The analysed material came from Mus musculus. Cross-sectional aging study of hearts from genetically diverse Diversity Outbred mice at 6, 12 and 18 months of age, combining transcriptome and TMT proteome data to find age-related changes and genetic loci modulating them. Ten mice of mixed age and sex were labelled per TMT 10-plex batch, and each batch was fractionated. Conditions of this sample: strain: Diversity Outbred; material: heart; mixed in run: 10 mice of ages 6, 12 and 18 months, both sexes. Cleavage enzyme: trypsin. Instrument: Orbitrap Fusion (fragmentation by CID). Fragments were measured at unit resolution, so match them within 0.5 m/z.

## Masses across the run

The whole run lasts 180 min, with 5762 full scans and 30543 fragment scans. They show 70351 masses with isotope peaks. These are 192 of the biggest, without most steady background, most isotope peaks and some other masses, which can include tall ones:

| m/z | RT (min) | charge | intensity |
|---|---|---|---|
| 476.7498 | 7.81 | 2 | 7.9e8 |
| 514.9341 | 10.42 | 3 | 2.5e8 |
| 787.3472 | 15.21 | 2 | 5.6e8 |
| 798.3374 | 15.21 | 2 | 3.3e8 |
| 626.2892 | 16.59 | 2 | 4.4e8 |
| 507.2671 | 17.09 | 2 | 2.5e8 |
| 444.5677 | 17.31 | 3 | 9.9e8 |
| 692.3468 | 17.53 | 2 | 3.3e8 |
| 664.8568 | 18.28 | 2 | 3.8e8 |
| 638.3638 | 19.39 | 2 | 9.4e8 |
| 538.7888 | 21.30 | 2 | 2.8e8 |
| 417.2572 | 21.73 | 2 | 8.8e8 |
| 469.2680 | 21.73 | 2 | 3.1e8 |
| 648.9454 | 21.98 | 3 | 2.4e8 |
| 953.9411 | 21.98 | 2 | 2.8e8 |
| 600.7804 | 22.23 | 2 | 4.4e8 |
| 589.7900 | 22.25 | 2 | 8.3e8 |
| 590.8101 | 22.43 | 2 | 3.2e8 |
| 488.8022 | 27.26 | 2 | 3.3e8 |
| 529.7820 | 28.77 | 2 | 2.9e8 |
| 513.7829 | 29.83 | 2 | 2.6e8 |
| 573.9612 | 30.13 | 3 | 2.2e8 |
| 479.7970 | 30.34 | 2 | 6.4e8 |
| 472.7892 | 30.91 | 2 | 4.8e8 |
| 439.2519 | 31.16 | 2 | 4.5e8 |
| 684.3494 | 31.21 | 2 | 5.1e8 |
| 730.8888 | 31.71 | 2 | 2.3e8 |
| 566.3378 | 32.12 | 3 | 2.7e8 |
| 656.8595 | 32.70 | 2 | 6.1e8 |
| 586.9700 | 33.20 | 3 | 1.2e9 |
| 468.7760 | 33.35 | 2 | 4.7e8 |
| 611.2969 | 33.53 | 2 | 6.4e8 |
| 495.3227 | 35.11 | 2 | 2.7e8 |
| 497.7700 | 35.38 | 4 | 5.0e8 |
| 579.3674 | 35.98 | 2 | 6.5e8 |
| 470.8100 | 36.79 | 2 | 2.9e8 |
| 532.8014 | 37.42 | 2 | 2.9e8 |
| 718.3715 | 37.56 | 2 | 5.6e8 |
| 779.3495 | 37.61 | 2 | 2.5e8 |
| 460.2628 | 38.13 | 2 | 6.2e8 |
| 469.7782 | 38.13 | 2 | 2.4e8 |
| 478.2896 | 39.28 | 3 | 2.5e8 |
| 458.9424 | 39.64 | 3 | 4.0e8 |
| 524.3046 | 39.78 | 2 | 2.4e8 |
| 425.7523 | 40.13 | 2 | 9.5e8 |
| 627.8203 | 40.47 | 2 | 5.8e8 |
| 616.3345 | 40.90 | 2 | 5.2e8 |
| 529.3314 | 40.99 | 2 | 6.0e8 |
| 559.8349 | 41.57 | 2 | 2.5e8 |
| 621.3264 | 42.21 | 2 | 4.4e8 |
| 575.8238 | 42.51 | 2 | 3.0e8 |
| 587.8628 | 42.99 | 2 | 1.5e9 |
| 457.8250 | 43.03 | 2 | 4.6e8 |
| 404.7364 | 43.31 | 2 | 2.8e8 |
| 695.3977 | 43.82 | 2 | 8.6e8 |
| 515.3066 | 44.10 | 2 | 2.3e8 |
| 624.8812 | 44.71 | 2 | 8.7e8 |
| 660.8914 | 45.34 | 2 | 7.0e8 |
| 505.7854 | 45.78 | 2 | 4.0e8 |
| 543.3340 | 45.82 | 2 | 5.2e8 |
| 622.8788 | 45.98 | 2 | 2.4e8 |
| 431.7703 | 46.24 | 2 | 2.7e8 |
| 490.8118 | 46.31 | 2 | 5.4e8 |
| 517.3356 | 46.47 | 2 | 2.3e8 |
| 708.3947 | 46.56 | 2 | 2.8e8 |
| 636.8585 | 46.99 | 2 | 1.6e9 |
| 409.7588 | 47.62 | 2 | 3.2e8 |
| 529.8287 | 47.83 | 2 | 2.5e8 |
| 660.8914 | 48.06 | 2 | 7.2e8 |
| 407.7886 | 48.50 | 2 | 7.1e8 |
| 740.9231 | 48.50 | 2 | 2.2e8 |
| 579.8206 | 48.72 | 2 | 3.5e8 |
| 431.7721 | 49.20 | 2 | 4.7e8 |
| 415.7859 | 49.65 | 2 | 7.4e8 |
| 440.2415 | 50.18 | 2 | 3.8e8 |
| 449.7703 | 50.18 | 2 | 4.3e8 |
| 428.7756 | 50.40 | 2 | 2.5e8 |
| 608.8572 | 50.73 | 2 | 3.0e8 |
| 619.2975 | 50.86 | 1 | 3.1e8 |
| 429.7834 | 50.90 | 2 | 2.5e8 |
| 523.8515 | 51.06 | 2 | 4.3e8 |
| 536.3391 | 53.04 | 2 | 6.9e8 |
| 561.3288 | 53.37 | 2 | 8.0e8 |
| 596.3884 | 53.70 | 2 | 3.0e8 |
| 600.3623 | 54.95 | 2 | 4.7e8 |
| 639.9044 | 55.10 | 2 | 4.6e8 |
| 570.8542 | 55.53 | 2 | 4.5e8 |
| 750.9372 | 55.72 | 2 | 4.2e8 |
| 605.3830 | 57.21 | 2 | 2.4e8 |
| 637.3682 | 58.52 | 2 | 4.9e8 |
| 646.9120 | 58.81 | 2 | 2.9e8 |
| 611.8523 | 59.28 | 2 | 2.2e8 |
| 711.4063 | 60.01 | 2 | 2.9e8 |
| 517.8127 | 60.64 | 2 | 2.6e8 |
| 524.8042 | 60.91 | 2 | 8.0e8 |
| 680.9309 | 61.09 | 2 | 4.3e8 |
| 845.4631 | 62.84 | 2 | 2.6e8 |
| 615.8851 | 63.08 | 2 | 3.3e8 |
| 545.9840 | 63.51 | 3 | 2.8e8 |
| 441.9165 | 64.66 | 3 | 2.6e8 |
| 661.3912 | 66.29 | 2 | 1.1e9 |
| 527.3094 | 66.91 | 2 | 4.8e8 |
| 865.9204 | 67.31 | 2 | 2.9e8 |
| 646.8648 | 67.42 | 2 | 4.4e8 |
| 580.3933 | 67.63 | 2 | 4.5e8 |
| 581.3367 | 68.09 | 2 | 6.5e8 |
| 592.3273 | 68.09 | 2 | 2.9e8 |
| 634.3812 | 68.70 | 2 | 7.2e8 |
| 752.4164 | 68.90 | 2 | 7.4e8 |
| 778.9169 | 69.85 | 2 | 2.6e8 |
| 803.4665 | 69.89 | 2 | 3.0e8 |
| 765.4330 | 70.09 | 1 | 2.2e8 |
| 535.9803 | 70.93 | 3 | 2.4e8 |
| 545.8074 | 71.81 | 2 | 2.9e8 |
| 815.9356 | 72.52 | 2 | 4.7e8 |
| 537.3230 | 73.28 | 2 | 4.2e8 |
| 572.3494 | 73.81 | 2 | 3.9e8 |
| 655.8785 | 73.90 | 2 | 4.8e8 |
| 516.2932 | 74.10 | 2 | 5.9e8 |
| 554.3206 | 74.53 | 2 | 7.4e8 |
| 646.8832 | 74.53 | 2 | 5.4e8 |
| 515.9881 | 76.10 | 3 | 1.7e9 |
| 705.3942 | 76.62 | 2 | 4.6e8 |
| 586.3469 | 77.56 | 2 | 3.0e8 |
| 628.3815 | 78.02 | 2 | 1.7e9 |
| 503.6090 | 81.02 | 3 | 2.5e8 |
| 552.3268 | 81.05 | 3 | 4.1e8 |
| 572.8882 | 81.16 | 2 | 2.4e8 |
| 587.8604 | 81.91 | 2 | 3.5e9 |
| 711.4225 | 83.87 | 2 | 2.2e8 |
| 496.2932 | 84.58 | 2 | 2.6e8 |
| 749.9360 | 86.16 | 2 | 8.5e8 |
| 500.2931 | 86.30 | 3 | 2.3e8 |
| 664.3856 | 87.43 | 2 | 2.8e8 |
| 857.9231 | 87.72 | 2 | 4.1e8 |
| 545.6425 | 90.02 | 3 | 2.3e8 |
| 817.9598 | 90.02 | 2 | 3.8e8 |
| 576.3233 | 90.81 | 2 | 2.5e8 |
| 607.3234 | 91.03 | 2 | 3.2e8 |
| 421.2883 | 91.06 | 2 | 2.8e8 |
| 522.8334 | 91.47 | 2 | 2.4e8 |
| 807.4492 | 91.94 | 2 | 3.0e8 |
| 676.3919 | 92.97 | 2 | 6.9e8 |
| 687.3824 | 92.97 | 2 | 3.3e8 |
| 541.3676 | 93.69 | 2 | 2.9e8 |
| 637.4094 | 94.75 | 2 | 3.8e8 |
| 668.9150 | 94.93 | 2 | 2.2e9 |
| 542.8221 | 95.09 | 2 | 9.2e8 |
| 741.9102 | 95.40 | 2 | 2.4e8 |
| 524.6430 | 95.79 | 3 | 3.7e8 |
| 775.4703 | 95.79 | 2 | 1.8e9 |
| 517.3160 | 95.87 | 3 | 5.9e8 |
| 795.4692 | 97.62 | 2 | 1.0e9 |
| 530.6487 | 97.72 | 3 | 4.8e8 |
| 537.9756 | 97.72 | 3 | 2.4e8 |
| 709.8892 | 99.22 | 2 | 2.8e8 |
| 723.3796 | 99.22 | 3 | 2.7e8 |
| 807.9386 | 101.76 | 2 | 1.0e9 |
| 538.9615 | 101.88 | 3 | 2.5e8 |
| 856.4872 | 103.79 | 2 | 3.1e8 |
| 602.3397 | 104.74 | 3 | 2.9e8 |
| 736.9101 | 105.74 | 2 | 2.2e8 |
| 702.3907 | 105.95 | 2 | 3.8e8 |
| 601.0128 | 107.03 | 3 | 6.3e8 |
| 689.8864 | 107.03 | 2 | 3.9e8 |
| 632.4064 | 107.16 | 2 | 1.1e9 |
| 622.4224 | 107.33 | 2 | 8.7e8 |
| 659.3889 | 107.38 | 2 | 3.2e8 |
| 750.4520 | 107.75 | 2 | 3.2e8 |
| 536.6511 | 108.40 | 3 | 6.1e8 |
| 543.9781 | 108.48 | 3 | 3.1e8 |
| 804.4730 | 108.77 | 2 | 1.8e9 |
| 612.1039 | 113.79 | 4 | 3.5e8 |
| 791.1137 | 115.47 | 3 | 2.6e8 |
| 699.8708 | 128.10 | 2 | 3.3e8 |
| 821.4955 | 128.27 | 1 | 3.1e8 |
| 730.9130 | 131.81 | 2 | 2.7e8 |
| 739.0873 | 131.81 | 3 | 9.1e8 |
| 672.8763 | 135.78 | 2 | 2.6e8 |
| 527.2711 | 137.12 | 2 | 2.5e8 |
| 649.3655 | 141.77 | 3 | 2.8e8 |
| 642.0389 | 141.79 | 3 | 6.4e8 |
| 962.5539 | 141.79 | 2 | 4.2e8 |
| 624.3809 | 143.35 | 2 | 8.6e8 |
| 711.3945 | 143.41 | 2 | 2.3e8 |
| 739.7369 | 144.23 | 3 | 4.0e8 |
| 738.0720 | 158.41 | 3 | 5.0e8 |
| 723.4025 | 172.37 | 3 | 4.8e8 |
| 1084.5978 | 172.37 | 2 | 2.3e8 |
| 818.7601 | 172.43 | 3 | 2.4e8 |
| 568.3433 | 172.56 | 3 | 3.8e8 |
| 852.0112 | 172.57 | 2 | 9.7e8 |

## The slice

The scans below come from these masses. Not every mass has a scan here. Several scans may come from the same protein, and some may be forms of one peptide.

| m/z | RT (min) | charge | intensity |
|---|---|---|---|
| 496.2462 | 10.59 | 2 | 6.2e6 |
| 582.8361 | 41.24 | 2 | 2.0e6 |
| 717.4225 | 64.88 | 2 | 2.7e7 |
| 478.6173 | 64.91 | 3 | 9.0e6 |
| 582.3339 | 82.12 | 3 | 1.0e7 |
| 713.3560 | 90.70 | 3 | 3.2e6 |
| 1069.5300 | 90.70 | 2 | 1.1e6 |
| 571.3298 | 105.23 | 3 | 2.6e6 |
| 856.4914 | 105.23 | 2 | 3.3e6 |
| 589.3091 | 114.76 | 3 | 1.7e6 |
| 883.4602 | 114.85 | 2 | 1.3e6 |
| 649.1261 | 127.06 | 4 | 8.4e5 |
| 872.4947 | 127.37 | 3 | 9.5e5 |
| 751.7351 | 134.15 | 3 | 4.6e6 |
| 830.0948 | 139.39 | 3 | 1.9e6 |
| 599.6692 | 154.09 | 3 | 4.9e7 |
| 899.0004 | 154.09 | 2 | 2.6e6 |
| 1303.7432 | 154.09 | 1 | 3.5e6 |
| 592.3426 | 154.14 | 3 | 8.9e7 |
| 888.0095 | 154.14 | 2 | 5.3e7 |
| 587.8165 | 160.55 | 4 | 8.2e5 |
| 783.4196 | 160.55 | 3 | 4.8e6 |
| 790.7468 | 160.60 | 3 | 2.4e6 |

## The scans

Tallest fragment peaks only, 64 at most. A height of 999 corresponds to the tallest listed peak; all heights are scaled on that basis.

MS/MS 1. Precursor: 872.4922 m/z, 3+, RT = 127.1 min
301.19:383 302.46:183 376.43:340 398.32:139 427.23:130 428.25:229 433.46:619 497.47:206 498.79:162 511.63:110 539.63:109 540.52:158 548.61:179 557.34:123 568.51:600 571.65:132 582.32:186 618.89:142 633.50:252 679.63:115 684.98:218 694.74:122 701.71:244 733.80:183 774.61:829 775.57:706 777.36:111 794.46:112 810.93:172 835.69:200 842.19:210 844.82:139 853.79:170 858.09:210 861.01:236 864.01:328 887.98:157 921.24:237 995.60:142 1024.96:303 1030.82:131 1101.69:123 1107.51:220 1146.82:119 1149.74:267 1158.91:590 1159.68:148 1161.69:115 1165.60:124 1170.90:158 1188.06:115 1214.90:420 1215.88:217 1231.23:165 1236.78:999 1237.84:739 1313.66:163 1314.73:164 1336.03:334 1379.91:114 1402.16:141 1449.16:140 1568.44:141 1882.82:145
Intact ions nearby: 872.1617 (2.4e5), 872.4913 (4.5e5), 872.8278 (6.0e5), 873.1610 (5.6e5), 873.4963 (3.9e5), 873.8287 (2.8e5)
Interpretation: [TMT6plex]-APVAPSNEATIVPTEIPTSLK[TMT6plex] with a sodium ion in place of a proton (+21.982 Da); the site is not settled
Estimated probability: 0.90
Source protein: Nascent polypeptide-associated complex subunit alpha, muscle-specific form (Naca, P70670)
Fragment ions: 301.19 -> b1 | 376.43 -> y1 | 398.32 -> b2 | 497.47 -> b3 | 540.52 -> a4 | 568.51 -> b4 | 618.89 -> y9(2+) | 774.61 -> y5 | 810.93 -> y13(2+) | 995.60 -> b8 | 1024.96 -> y17(2+) | 1236.78 -> y9 | 1237.84 -> y9 M+1 | 1336.03 -> y10 | 1379.91 -> b12

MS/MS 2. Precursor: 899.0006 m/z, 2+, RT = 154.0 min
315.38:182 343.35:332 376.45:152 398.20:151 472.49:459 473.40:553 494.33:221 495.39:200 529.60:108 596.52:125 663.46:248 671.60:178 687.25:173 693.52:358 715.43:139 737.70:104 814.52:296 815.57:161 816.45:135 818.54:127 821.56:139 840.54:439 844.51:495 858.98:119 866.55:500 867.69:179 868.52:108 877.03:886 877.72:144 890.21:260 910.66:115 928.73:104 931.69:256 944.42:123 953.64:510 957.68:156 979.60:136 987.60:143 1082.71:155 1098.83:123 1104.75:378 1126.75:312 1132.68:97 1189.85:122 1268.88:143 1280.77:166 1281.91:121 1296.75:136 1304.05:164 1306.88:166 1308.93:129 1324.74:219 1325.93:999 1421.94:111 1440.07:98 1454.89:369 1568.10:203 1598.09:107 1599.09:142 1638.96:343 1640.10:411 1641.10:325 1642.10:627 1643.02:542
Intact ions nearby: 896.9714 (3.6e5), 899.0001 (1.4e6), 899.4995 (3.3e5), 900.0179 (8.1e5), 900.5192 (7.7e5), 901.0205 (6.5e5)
Interpretation: [TMT6plex]-LEGWELFPTPK[TMT6plex] with a sodium ion in place of a proton (+21.982 Da); the site is not settled
Estimated probability: 0.90
Source protein: NADH dehydrogenase [ubiquinone] 1 alpha subcomplex subunit 11 (Ndufa11, Q9D8B4)
Fragment ions: 315.38 -> a1 | 343.35 -> b1 | 376.45 -> y1 | 472.49 -> b2 | 473.40 -> y2 | 663.46 -> y9(2+) | 671.60 -> y4 | 715.43 -> b4 | 818.54 -> y5 | 866.55 -> b5 | 867.69 -> b5 M+1 | 890.21 -> precursor-H2O(2+) | 931.69 -> y6 | 979.60 -> b6 | 1082.71 -> y7 | 1126.75 -> b7 | 1268.88 -> y8 | 1296.75 -> a9 | 1324.74 -> b9 | 1325.93 -> y9 | 1421.94 -> b10 | 1454.89 -> y10

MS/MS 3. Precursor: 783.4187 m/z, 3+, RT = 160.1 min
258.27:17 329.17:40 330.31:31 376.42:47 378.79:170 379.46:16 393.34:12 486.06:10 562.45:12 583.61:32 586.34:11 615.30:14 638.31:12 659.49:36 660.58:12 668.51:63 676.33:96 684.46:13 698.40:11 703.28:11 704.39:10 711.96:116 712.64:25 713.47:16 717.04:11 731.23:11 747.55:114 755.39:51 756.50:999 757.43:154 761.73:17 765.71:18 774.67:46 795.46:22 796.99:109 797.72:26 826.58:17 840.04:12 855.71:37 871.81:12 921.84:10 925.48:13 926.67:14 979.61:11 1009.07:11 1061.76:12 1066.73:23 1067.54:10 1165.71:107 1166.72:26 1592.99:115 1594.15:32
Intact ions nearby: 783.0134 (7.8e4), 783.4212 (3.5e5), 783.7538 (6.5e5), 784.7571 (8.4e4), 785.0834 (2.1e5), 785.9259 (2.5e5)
Interpretation: [TMT6plex]-YFQPGDEVWAAVPPWK[TMT6plex]
Estimated probability: 0.99
Source protein: NAD(P)H oxidoreductase RTN4IP1, mitochondrial (Rtn4ip1, Q924D0)
Fragment ions: 376.42 -> y1 | 378.79 -> y4(2+) | 659.49 -> y3 | 660.58 -> y3 M+1 | 668.51 -> b3 | 676.33 -> b9(2+) | 711.96 -> b10(2+) | 747.55 -> b11(2+) or b4-H2O | 756.50 -> y4 | 757.43 -> y4 M+1 | 796.99 -> b12(2+) | 855.71 -> y5 | 1066.73 -> b7 | 1067.54 -> b7 M+1 | 1165.71 -> b8 | 1166.72 -> b8 M+1 | 1592.99 -> b12 | 1594.15 -> b12 M+1

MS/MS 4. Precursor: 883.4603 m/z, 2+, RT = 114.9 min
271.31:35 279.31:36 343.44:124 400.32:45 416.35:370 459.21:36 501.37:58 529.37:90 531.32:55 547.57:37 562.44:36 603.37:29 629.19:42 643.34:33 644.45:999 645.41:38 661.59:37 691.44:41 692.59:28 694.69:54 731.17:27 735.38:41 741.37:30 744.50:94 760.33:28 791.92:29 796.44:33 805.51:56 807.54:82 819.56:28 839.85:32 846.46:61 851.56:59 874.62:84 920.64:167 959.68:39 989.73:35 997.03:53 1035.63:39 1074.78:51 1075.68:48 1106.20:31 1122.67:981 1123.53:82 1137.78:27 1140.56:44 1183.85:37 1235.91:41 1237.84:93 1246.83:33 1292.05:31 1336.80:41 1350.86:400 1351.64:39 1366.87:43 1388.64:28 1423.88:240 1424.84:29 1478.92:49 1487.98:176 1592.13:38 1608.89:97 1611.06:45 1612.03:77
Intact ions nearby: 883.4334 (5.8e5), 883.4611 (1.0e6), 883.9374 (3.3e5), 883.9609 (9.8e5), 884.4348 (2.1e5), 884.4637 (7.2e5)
Interpretation: [TMT6plex]-IGEDYISDLDQLR
Estimated probability: 0.99
Source protein: Glycogen phosphorylase, muscle form (Pygm, Q9WUB3)
Fragment ions: 271.31 -> y2-NH3 | 343.44 -> b1 | 400.32 -> b2 | 416.35 -> y3 | 501.37 -> a3 | 529.37 -> b3 | 531.32 -> y4 | 644.45 -> y5 or b4 | 741.37 -> y6-H2O | 807.54 -> b5 | 846.46 -> y7 | 874.62 -> precursor-H2O(2+) | 920.64 -> b6 | 959.68 -> y8 | 989.73 -> b7-H2O | 1122.67 -> y9 | 1123.53 -> y9 M+1 | 1235.91 -> b9 | 1237.84 -> y10 | 1350.86 -> b10 | 1366.87 -> y11 | 1423.88 -> y12 | 1424.84 -> y12 M+1 | 1478.92 -> b11

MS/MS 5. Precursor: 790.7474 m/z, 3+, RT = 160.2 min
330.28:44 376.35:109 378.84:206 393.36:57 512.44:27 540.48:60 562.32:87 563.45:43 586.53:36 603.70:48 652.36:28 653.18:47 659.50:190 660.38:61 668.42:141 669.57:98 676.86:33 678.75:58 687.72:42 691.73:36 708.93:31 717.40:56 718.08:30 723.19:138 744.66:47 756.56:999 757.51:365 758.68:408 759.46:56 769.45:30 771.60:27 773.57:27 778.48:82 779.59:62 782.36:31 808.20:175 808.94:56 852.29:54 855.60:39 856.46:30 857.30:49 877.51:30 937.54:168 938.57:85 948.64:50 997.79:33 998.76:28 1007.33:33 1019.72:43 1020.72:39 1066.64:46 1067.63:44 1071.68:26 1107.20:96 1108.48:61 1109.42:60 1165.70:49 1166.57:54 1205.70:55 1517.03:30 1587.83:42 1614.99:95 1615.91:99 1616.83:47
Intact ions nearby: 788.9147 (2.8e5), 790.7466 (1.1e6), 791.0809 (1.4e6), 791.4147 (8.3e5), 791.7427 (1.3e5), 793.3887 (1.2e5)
Interpretation: unknown

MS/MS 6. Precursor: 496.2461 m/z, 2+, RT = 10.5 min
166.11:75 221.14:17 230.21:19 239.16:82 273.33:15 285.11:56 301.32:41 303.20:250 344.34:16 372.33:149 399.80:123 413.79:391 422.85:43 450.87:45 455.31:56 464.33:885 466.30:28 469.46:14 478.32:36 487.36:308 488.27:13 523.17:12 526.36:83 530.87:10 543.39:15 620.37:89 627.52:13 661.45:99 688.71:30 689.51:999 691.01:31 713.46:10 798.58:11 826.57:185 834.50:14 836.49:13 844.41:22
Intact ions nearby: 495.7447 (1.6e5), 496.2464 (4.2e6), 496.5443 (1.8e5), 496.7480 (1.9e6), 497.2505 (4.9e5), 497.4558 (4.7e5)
Interpretation: [TMT6plex]-AAPGYHM[Oxidation]
Estimated probability: 0.99
Source protein: Glycogen phosphorylase, muscle form (Pygm, Q9WUB3) (or a close relative)
Fragment ions: 166.11 -> y1 | 273.33 -> a1 | 285.11 -> y2-H2O | 301.32 -> b1 | 303.20 -> y2 | 372.33 -> b2 | 413.79 -> b6(2+) | 466.30 -> y3 | 487.36 -> precursor-H2O(2+) | 526.36 -> b4 | 620.37 -> y5 | 661.45 -> a5 | 689.51 -> b5 | 826.57 -> b6

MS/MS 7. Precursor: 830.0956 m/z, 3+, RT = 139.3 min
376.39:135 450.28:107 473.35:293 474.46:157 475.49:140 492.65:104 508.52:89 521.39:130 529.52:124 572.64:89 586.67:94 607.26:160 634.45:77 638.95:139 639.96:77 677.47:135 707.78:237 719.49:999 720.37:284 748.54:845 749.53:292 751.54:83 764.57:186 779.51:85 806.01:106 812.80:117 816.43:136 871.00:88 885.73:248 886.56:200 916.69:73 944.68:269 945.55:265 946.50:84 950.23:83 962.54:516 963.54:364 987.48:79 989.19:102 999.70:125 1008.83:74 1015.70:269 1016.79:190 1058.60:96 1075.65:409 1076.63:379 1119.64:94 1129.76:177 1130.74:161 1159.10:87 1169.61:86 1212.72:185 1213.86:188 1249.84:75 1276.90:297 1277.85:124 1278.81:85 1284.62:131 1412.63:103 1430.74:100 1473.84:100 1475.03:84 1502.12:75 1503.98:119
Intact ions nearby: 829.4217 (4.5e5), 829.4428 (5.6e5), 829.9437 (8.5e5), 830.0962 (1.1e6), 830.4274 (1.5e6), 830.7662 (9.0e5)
Interpretation: [TMT6plex]-GYALNPVANFHLQN[Deamidated]GAVMWR
Estimated probability: 0.95
Source protein: Malonyl-CoA decarboxylase, mitochondrial (Mlycd, Q99J39)
Fragment ions: 450.28 -> b2 | 521.39 -> b3 | 607.26 -> y10(2+) | 634.45 -> b4 | 638.95 -> b10(2+) | 707.78 -> b11(2+) | 719.49 -> y6 | 720.37 -> y6 M+1 | 748.54 -> b5 | 749.53 -> b5 M+1 | 871.00 -> y15(2+) | 885.73 -> b14(2+) | 916.69 -> a7 | 944.68 -> b7 | 962.54 -> y8 | 963.54 -> y8 M+1 | 1015.70 -> b8 | 1016.79 -> b8 M+1 | 1058.60 -> y9-NH3 | 1075.65 -> y9 | 1129.76 -> b9 | 1212.72 -> y10 | 1276.90 -> b10 | 1277.85 -> b10 M+1 | 1473.84 -> y12 | 1475.03 -> y12 M+1

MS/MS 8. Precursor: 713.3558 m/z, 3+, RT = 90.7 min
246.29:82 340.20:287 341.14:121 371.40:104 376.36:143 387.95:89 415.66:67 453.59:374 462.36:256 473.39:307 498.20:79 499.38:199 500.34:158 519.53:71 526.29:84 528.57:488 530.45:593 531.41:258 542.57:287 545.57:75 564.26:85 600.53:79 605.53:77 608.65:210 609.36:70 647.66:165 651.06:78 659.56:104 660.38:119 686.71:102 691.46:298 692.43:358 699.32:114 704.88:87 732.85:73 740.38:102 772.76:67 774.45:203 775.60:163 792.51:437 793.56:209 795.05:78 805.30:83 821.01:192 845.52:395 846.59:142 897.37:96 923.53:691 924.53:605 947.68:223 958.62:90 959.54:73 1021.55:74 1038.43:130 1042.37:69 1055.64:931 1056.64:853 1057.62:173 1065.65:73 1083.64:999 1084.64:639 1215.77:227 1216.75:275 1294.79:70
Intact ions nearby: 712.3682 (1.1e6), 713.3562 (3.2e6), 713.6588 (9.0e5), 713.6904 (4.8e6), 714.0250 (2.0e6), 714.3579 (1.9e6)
Interpretation: [TMT6plex]-FSVQTMC[Carbamidomethyl]PIEGEGNIAR
Estimated probability: 0.99
Source protein: Aminoacyl tRNA synthase complex-interacting multifunctional protein 2 (Aimp2, Q8R010)
Fragment ions: 246.29 -> y2 | 462.36 -> b6(2+) | 473.39 -> y4 | 519.53 -> y10-H2O(2+) | 528.57 -> y10(2+) | 530.45 -> y5 | 531.41 -> y5 M+1 | 542.57 -> b7(2+) | 545.57 -> b3-H2O | 608.65 -> y11(2+) | 647.66 -> b9(2+) | 659.56 -> y6 | 691.46 -> b4 | 740.38 -> b11(2+) | 774.45 -> b5-H2O | 792.51 -> b5 | 793.56 -> b5 M+1 | 805.30 -> b12(2+) | 845.52 -> y8 | 846.59 -> y8 M+1 | 923.53 -> b6 | 958.62 -> y9 | 1055.64 -> y10 | 1065.65 -> b7-H2O | 1083.64 -> b7 | 1084.64 -> b7 M+1 | 1215.77 -> y11

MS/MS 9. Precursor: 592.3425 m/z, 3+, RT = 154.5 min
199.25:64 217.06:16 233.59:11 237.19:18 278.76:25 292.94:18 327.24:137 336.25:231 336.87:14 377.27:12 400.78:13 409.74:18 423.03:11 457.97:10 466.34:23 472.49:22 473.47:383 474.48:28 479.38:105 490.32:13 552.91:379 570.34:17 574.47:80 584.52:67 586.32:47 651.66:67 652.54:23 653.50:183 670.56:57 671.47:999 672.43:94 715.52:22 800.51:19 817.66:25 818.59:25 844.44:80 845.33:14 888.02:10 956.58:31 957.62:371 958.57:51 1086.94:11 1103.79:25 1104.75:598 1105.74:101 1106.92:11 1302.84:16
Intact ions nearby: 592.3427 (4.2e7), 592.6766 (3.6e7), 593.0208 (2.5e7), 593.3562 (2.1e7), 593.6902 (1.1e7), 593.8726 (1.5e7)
Relative to scan 2, the neutral mass is about 21.98 Da lighter. Recurring here: that scan's b2, b4, y2 and y4. Moved by the same mass: that scan's b5 to 844.44, b6 to 957.62, b7 to 1104.75, b9 to 1302.84.
Interpretation: [TMT6plex]-LEGWELFPTPK[TMT6plex]
Estimated probability: 0.99
Source protein: NADH dehydrogenase [ubiquinone] 1 alpha subcomplex subunit 11 (Ndufa11, Q9D8B4)
Fragment ions: 336.25 -> y4(2+) | 466.34 -> y6(2+) | 472.49 -> b2 | 473.47 -> y2 | 474.48 -> y2 M+1 | 479.38 -> b6(2+) | 552.91 -> b7(2+) | 574.47 -> y3 | 586.32 -> precursor-H2O(3+) | 653.50 -> y4-H2O | 671.47 -> y4 | 672.43 -> y4 M+1 | 715.52 -> b4 | 844.44 -> b5 | 845.33 -> b5 M+1 | 957.62 -> b6 | 958.57 -> b6 M+1 | 1104.75 -> b7 | 1105.74 -> b7 M+1 | 1302.84 -> b9

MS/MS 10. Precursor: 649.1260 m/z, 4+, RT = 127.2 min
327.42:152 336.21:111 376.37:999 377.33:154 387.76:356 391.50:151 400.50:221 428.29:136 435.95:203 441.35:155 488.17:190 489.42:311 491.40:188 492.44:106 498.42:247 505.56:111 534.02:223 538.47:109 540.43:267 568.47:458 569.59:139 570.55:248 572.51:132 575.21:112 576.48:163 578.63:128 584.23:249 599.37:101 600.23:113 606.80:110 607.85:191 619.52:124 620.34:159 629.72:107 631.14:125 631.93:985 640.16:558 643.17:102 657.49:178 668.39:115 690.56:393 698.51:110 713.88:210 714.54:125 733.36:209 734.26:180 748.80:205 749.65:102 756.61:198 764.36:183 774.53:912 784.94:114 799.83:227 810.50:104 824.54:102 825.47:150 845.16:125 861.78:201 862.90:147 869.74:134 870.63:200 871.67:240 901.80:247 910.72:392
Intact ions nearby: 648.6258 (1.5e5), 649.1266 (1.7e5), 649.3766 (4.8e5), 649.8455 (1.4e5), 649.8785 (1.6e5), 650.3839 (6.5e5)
Compared with scan 1, this peptide measures about 21.98 Da lighter. Shared peaks include that scan's b4, y1 and y5.
Interpretation: [TMT6plex]-APVAPSNEATIVPTEIPTSLK[TMT6plex]
Estimated probability: 0.99
Source protein: Nascent polypeptide-associated complex subunit alpha, muscle-specific form (Naca, P70670)
Fragment ions: 376.37 -> y1 | 377.33 -> y1 M+1 | 387.76 -> y5(2+) | 489.42 -> y2 | 568.47 -> b4 | 569.59 -> b4 M+1 | 576.48 -> y3 | 631.93 -> b11-H2O(2+) | 657.49 -> y10(2+) | 690.56 -> b12(2+) | 774.53 -> y5 | 910.72 -> b16(2+)

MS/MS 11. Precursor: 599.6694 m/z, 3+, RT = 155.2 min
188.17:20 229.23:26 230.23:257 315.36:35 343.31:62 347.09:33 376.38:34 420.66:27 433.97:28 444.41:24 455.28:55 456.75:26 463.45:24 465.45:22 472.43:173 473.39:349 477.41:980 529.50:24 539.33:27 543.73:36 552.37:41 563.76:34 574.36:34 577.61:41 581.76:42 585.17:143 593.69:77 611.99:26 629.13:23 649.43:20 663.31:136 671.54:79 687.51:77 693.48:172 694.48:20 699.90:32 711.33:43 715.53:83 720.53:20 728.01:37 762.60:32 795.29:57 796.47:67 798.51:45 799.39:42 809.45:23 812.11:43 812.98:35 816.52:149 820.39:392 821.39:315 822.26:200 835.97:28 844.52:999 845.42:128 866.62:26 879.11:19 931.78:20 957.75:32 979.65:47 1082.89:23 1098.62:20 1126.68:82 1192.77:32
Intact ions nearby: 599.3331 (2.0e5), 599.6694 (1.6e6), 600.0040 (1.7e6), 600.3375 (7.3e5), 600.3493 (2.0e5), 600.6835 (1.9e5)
The same neutral mass as scan 2, in a different charge state. Recurring here: that scan's b4, b5, b6, b7, y1, y2, y4 and y6.
Interpretation: [TMT6plex]-LEGWELFPTPK[TMT6plex] plus a sodium ion in place of a proton (+21.982 Da), site not determined
Estimated probability: 0.90
Source protein: NADH dehydrogenase [ubiquinone] 1 alpha subcomplex subunit 11 (Ndufa11, Q9D8B4)
Fragment ions: 315.36 -> a1 | 343.31 -> b1 | 376.38 -> y1 | 433.97 -> b5(2+) | 444.41 -> a2 | 472.43 -> b2 | 473.39 -> y2 | 529.50 -> b3 | 663.31 -> y9(2+) or b9(2+) | 671.54 -> y4 | 687.51 -> a4 | 715.53 -> b4 | 728.01 -> y10(2+) | 866.62 -> b5 | 931.78 -> y6 | 979.65 -> b6 | 1126.68 -> b7

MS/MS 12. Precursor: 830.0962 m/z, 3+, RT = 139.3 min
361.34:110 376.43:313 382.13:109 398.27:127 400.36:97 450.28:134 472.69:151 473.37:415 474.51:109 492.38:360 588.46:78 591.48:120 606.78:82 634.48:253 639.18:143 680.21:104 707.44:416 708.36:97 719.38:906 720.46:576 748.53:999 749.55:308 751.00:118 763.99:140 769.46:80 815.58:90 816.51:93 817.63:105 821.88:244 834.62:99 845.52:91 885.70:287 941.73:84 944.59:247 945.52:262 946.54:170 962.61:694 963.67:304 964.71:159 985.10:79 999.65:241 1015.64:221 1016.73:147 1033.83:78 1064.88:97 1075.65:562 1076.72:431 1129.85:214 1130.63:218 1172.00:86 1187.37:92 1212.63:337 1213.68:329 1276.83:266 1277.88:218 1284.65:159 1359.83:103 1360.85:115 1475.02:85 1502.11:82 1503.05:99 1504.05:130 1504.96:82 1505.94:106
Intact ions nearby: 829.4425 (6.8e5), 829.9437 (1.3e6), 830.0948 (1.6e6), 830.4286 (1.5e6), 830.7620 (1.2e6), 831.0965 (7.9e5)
The same precursor as scan 7 and at about the same time. Shared peaks include that scan's b10(2+), b11(2+), b14(2+), y6, y8, y9, y10 and y10(2+).
Interpretation: [TMT6plex]-GYALNPVANFHLQN[Deamidated]GAVMWR
Estimated probability: 0.98
Source protein: Malonyl-CoA decarboxylase, mitochondrial (Mlycd, Q99J39)
Fragment ions: 361.34 -> y2 | 450.28 -> b2 | 492.38 -> y3 | 591.48 -> y4 | 606.78 -> y10(2+) | 634.48 -> b4 | 639.18 -> b10(2+) | 707.44 -> b11(2+) | 719.38 -> y6 | 748.53 -> b5 | 749.55 -> b5 M+1 | 763.99 -> b12(2+) | 816.51 -> y7-H2O | 834.62 -> y7 | 845.52 -> b6 | 885.70 -> b14(2+) | 944.59 -> b7 | 945.52 -> y8-NH3 | 946.54 -> y8-NH3 M+1 | 962.61 -> y8 | 963.67 -> y8 M+1 | 1015.64 -> b8 | 1016.73 -> b8 M+1 | 1064.88 -> b18(2+) | 1075.65 -> y9 | 1076.72 -> y9 M+1 | 1129.85 -> b9 | 1212.63 -> y10 | 1276.83 -> b10 | 1277.88 -> b10 M+1 | 1359.83 -> y11

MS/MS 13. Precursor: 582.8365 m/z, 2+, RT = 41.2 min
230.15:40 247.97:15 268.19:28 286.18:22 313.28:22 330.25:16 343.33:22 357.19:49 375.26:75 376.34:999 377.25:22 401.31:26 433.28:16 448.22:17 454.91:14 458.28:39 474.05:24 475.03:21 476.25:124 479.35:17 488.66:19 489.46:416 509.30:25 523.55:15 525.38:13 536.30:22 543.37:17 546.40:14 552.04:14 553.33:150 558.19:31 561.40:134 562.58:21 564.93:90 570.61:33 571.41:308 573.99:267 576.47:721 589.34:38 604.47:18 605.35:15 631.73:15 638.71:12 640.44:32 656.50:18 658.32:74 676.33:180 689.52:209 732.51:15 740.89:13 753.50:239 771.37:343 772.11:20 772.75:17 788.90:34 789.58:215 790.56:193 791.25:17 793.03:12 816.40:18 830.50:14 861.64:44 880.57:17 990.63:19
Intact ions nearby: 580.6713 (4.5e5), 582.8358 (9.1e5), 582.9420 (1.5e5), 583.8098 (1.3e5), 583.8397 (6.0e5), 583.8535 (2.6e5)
Interpretation: DTSATLSLK[TMT6plex]
Estimated probability: 0.99
Source protein: Nascent polypeptide-associated complex subunit alpha, muscle-specific form (Naca, P70670)
Fragment ions: 286.18 -> b3-H2O | 357.19 -> b4-H2O | 375.26 -> b4 | 376.34 -> y1 | 377.25 -> y1 M+1 | 458.28 -> b5-H2O | 476.25 -> b5 | 489.46 -> y2 | 561.40 -> a6 | 571.41 -> b6-H2O | 573.99 -> precursor-H2O(2+) | 576.47 -> y3 | 589.34 -> b6 | 658.32 -> b7-H2O | 676.33 -> b7 | 689.52 -> y4 | 771.37 -> b8-H2O | 789.58 -> b8 | 790.56 -> y5 | 861.64 -> y6

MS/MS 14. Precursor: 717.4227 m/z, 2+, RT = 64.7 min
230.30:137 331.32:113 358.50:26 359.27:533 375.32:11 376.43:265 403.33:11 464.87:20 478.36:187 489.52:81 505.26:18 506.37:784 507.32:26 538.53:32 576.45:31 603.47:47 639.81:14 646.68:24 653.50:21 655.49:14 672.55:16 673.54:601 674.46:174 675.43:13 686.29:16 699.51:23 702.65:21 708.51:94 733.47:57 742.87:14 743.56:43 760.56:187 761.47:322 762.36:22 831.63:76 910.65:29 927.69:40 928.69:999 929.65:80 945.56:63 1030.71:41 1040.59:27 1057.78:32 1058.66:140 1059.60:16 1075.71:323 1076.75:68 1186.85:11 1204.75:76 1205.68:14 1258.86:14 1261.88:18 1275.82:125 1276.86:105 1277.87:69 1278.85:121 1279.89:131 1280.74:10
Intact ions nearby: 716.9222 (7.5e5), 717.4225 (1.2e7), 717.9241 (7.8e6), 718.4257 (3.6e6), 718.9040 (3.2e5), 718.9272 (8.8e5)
Interpretation: [TMT6plex]-EFPASPSIK[TMT6plex]
Estimated probability: 0.99
Source protein: Nascent polypeptide-associated complex subunit alpha, muscle-specific form (Naca, P70670)
Fragment ions: 331.32 -> a1 | 359.27 -> b1 | 376.43 -> y1 | 478.36 -> a2 | 489.52 -> y2 | 506.37 -> b2 | 507.32 -> b2 M+1 | 538.53 -> y8(2+) | 576.45 -> y3 | 603.47 -> b3 | 655.49 -> y4-H2O | 673.54 -> y4 | 674.46 -> b4 | 675.43 -> b4 M+1 | 708.51 -> precursor-H2O(2+) | 733.47 -> a5 | 760.56 -> y5 | 761.47 -> b5 | 762.36 -> b5 M+1 | 831.63 -> y6 | 910.65 -> y7-H2O | 927.69 -> b7-H2O | 928.69 -> y7 | 929.65 -> y7 M+1 | 945.56 -> b7 | 1030.71 -> a8 | 1040.59 -> b8-H2O | 1057.78 -> y8-H2O | 1058.66 -> b8 | 1059.60 -> b8 M+1 | 1075.71 -> y8 | 1076.75 -> y8 M+1

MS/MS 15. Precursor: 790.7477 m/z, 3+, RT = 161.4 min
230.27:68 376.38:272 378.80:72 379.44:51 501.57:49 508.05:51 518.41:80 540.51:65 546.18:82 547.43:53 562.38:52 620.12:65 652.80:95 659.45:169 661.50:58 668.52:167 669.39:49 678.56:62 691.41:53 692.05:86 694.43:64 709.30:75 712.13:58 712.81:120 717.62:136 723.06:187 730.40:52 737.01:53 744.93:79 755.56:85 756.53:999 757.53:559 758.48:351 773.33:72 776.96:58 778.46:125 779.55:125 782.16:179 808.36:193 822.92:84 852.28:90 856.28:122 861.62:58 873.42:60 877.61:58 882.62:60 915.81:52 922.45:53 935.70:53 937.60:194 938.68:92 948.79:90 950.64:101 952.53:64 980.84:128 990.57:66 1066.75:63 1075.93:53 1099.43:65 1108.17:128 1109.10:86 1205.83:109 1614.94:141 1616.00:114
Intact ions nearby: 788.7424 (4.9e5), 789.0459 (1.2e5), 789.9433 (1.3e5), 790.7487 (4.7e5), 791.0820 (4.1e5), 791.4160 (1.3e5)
Interpretation: no reliable match

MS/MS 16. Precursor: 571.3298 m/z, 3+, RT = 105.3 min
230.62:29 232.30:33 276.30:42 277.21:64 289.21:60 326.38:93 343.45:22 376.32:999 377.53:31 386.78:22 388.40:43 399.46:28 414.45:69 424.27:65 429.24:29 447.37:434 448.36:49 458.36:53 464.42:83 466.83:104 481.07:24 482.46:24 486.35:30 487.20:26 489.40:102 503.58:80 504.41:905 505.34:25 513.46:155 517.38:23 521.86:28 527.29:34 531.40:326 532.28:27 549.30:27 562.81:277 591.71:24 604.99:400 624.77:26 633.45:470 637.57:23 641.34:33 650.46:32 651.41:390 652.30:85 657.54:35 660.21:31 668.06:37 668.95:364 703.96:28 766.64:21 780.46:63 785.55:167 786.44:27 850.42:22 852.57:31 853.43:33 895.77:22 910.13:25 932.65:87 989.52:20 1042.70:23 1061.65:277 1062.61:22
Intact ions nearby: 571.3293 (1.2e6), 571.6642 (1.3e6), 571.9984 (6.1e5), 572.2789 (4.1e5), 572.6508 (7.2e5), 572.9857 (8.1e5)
Interpretation: [TMT6plex]-LAVGSQFEFGAK[TMT6plex]
Estimated probability: 0.99
Source protein: Complement factor H (Cfh, P06909)
Fragment ions: 326.38 -> y4(2+) | 343.45 -> b1 | 376.32 -> y1 | 414.45 -> b2 | 447.37 -> y2 | 448.36 -> y2 M+1 | 464.42 -> y6(2+) | 466.83 -> b7(2+) | 486.35 -> y3-H2O | 504.41 -> y3 | 505.34 -> y3 M+1 | 513.46 -> b3 | 531.40 -> b8(2+) | 562.81 -> y8-H2O(2+) | 604.99 -> b9(2+) | 633.45 -> b10(2+) or y4-H2O | 651.41 -> y4 | 652.30 -> y4 M+1 | 657.54 -> b5 | 668.95 -> b11(2+) | 780.46 -> y5 | 785.55 -> b6 | 786.44 -> b6 M+1 | 932.65 -> b7 | 1061.65 -> b8 | 1062.61 -> b8 M+1

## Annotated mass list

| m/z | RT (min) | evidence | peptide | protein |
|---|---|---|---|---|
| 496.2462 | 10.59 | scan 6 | [TMT6plex]-AAPGYHM[Oxidation] | Pygm (or a close relative) |
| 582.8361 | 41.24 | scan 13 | DTSATLSLK[TMT6plex] | Naca |
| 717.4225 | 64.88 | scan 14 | [TMT6plex]-EFPASPSIK[TMT6plex] | Naca |
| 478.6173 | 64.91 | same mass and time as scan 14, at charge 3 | [TMT6plex]-EFPASPSIK[TMT6plex] | Naca |
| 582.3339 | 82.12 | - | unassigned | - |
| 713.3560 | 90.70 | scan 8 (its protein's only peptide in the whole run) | [TMT6plex]-FSVQTMC[Carbamidomethyl]PIEGEGNIAR | Aimp2 (rests on one peptide) |
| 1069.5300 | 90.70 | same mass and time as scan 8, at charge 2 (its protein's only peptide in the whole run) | [TMT6plex]-FSVQTMC[Carbamidomethyl]PIEGEGNIAR | Aimp2 (rests on one peptide) |
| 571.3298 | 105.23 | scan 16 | [TMT6plex]-LAVGSQFEFGAK[TMT6plex] | Cfh |
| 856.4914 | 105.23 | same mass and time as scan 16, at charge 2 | [TMT6plex]-LAVGSQFEFGAK[TMT6plex] | Cfh |
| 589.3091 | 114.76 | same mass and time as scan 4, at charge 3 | [TMT6plex]-IGEDYISDLDQLR | Pygm |
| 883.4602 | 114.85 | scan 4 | [TMT6plex]-IGEDYISDLDQLR | Pygm |
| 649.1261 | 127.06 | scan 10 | [TMT6plex]-APVAPSNEATIVPTEIPTSLK[TMT6plex] | Naca |
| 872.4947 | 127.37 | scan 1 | [TMT6plex]-APVAPSNEATIVPTEIPTSLK[TMT6plex] and a sodium ion in place of a proton (+21.982 Da), position not fixed by the fragments | Naca |
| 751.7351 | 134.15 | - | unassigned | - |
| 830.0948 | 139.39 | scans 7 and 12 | [TMT6plex]-GYALNPVANFHLQN[Deamidated]GAVMWR | Mlycd |
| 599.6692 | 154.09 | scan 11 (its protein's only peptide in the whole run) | [TMT6plex]-LEGWELFPTPK[TMT6plex], carrying a sodium ion in place of a proton (+21.982 Da) at an undetermined site | Ndufa11 (rests on one peptide) |
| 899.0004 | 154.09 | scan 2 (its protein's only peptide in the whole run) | [TMT6plex]-LEGWELFPTPK[TMT6plex] with a sodium ion in place of a proton (+21.982 Da); the site is not settled | Ndufa11 (rests on one peptide) |
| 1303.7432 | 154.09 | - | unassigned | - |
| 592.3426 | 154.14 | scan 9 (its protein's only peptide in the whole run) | [TMT6plex]-LEGWELFPTPK[TMT6plex] | Ndufa11 (rests on one peptide) |
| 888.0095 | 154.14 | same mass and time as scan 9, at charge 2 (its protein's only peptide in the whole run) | [TMT6plex]-LEGWELFPTPK[TMT6plex] | Ndufa11 (rests on one peptide) |
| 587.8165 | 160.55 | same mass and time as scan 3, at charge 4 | [TMT6plex]-YFQPGDEVWAAVPPWK[TMT6plex] | Rtn4ip1 |
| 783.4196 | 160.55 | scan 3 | [TMT6plex]-YFQPGDEVWAAVPPWK[TMT6plex] | Rtn4ip1 |
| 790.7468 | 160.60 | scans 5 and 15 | unassigned | - |

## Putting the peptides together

- Scans 1, 10, 13 and 14: 3 peptides of Nascent polypeptide-associated complex subunit alpha, muscle-specific form (Naca, P70670). These scans cover residues 834-842, 855-875 and 1600-1608 of its 2187 residues.
- Scans 4 and 6: 2 peptides of Glycogen phosphorylase, muscle form (Pygm, Q9WUB3). These scans cover residues 508-520 and 610-616 of its 842 residues. 1 of the peptides could also come from a close relative.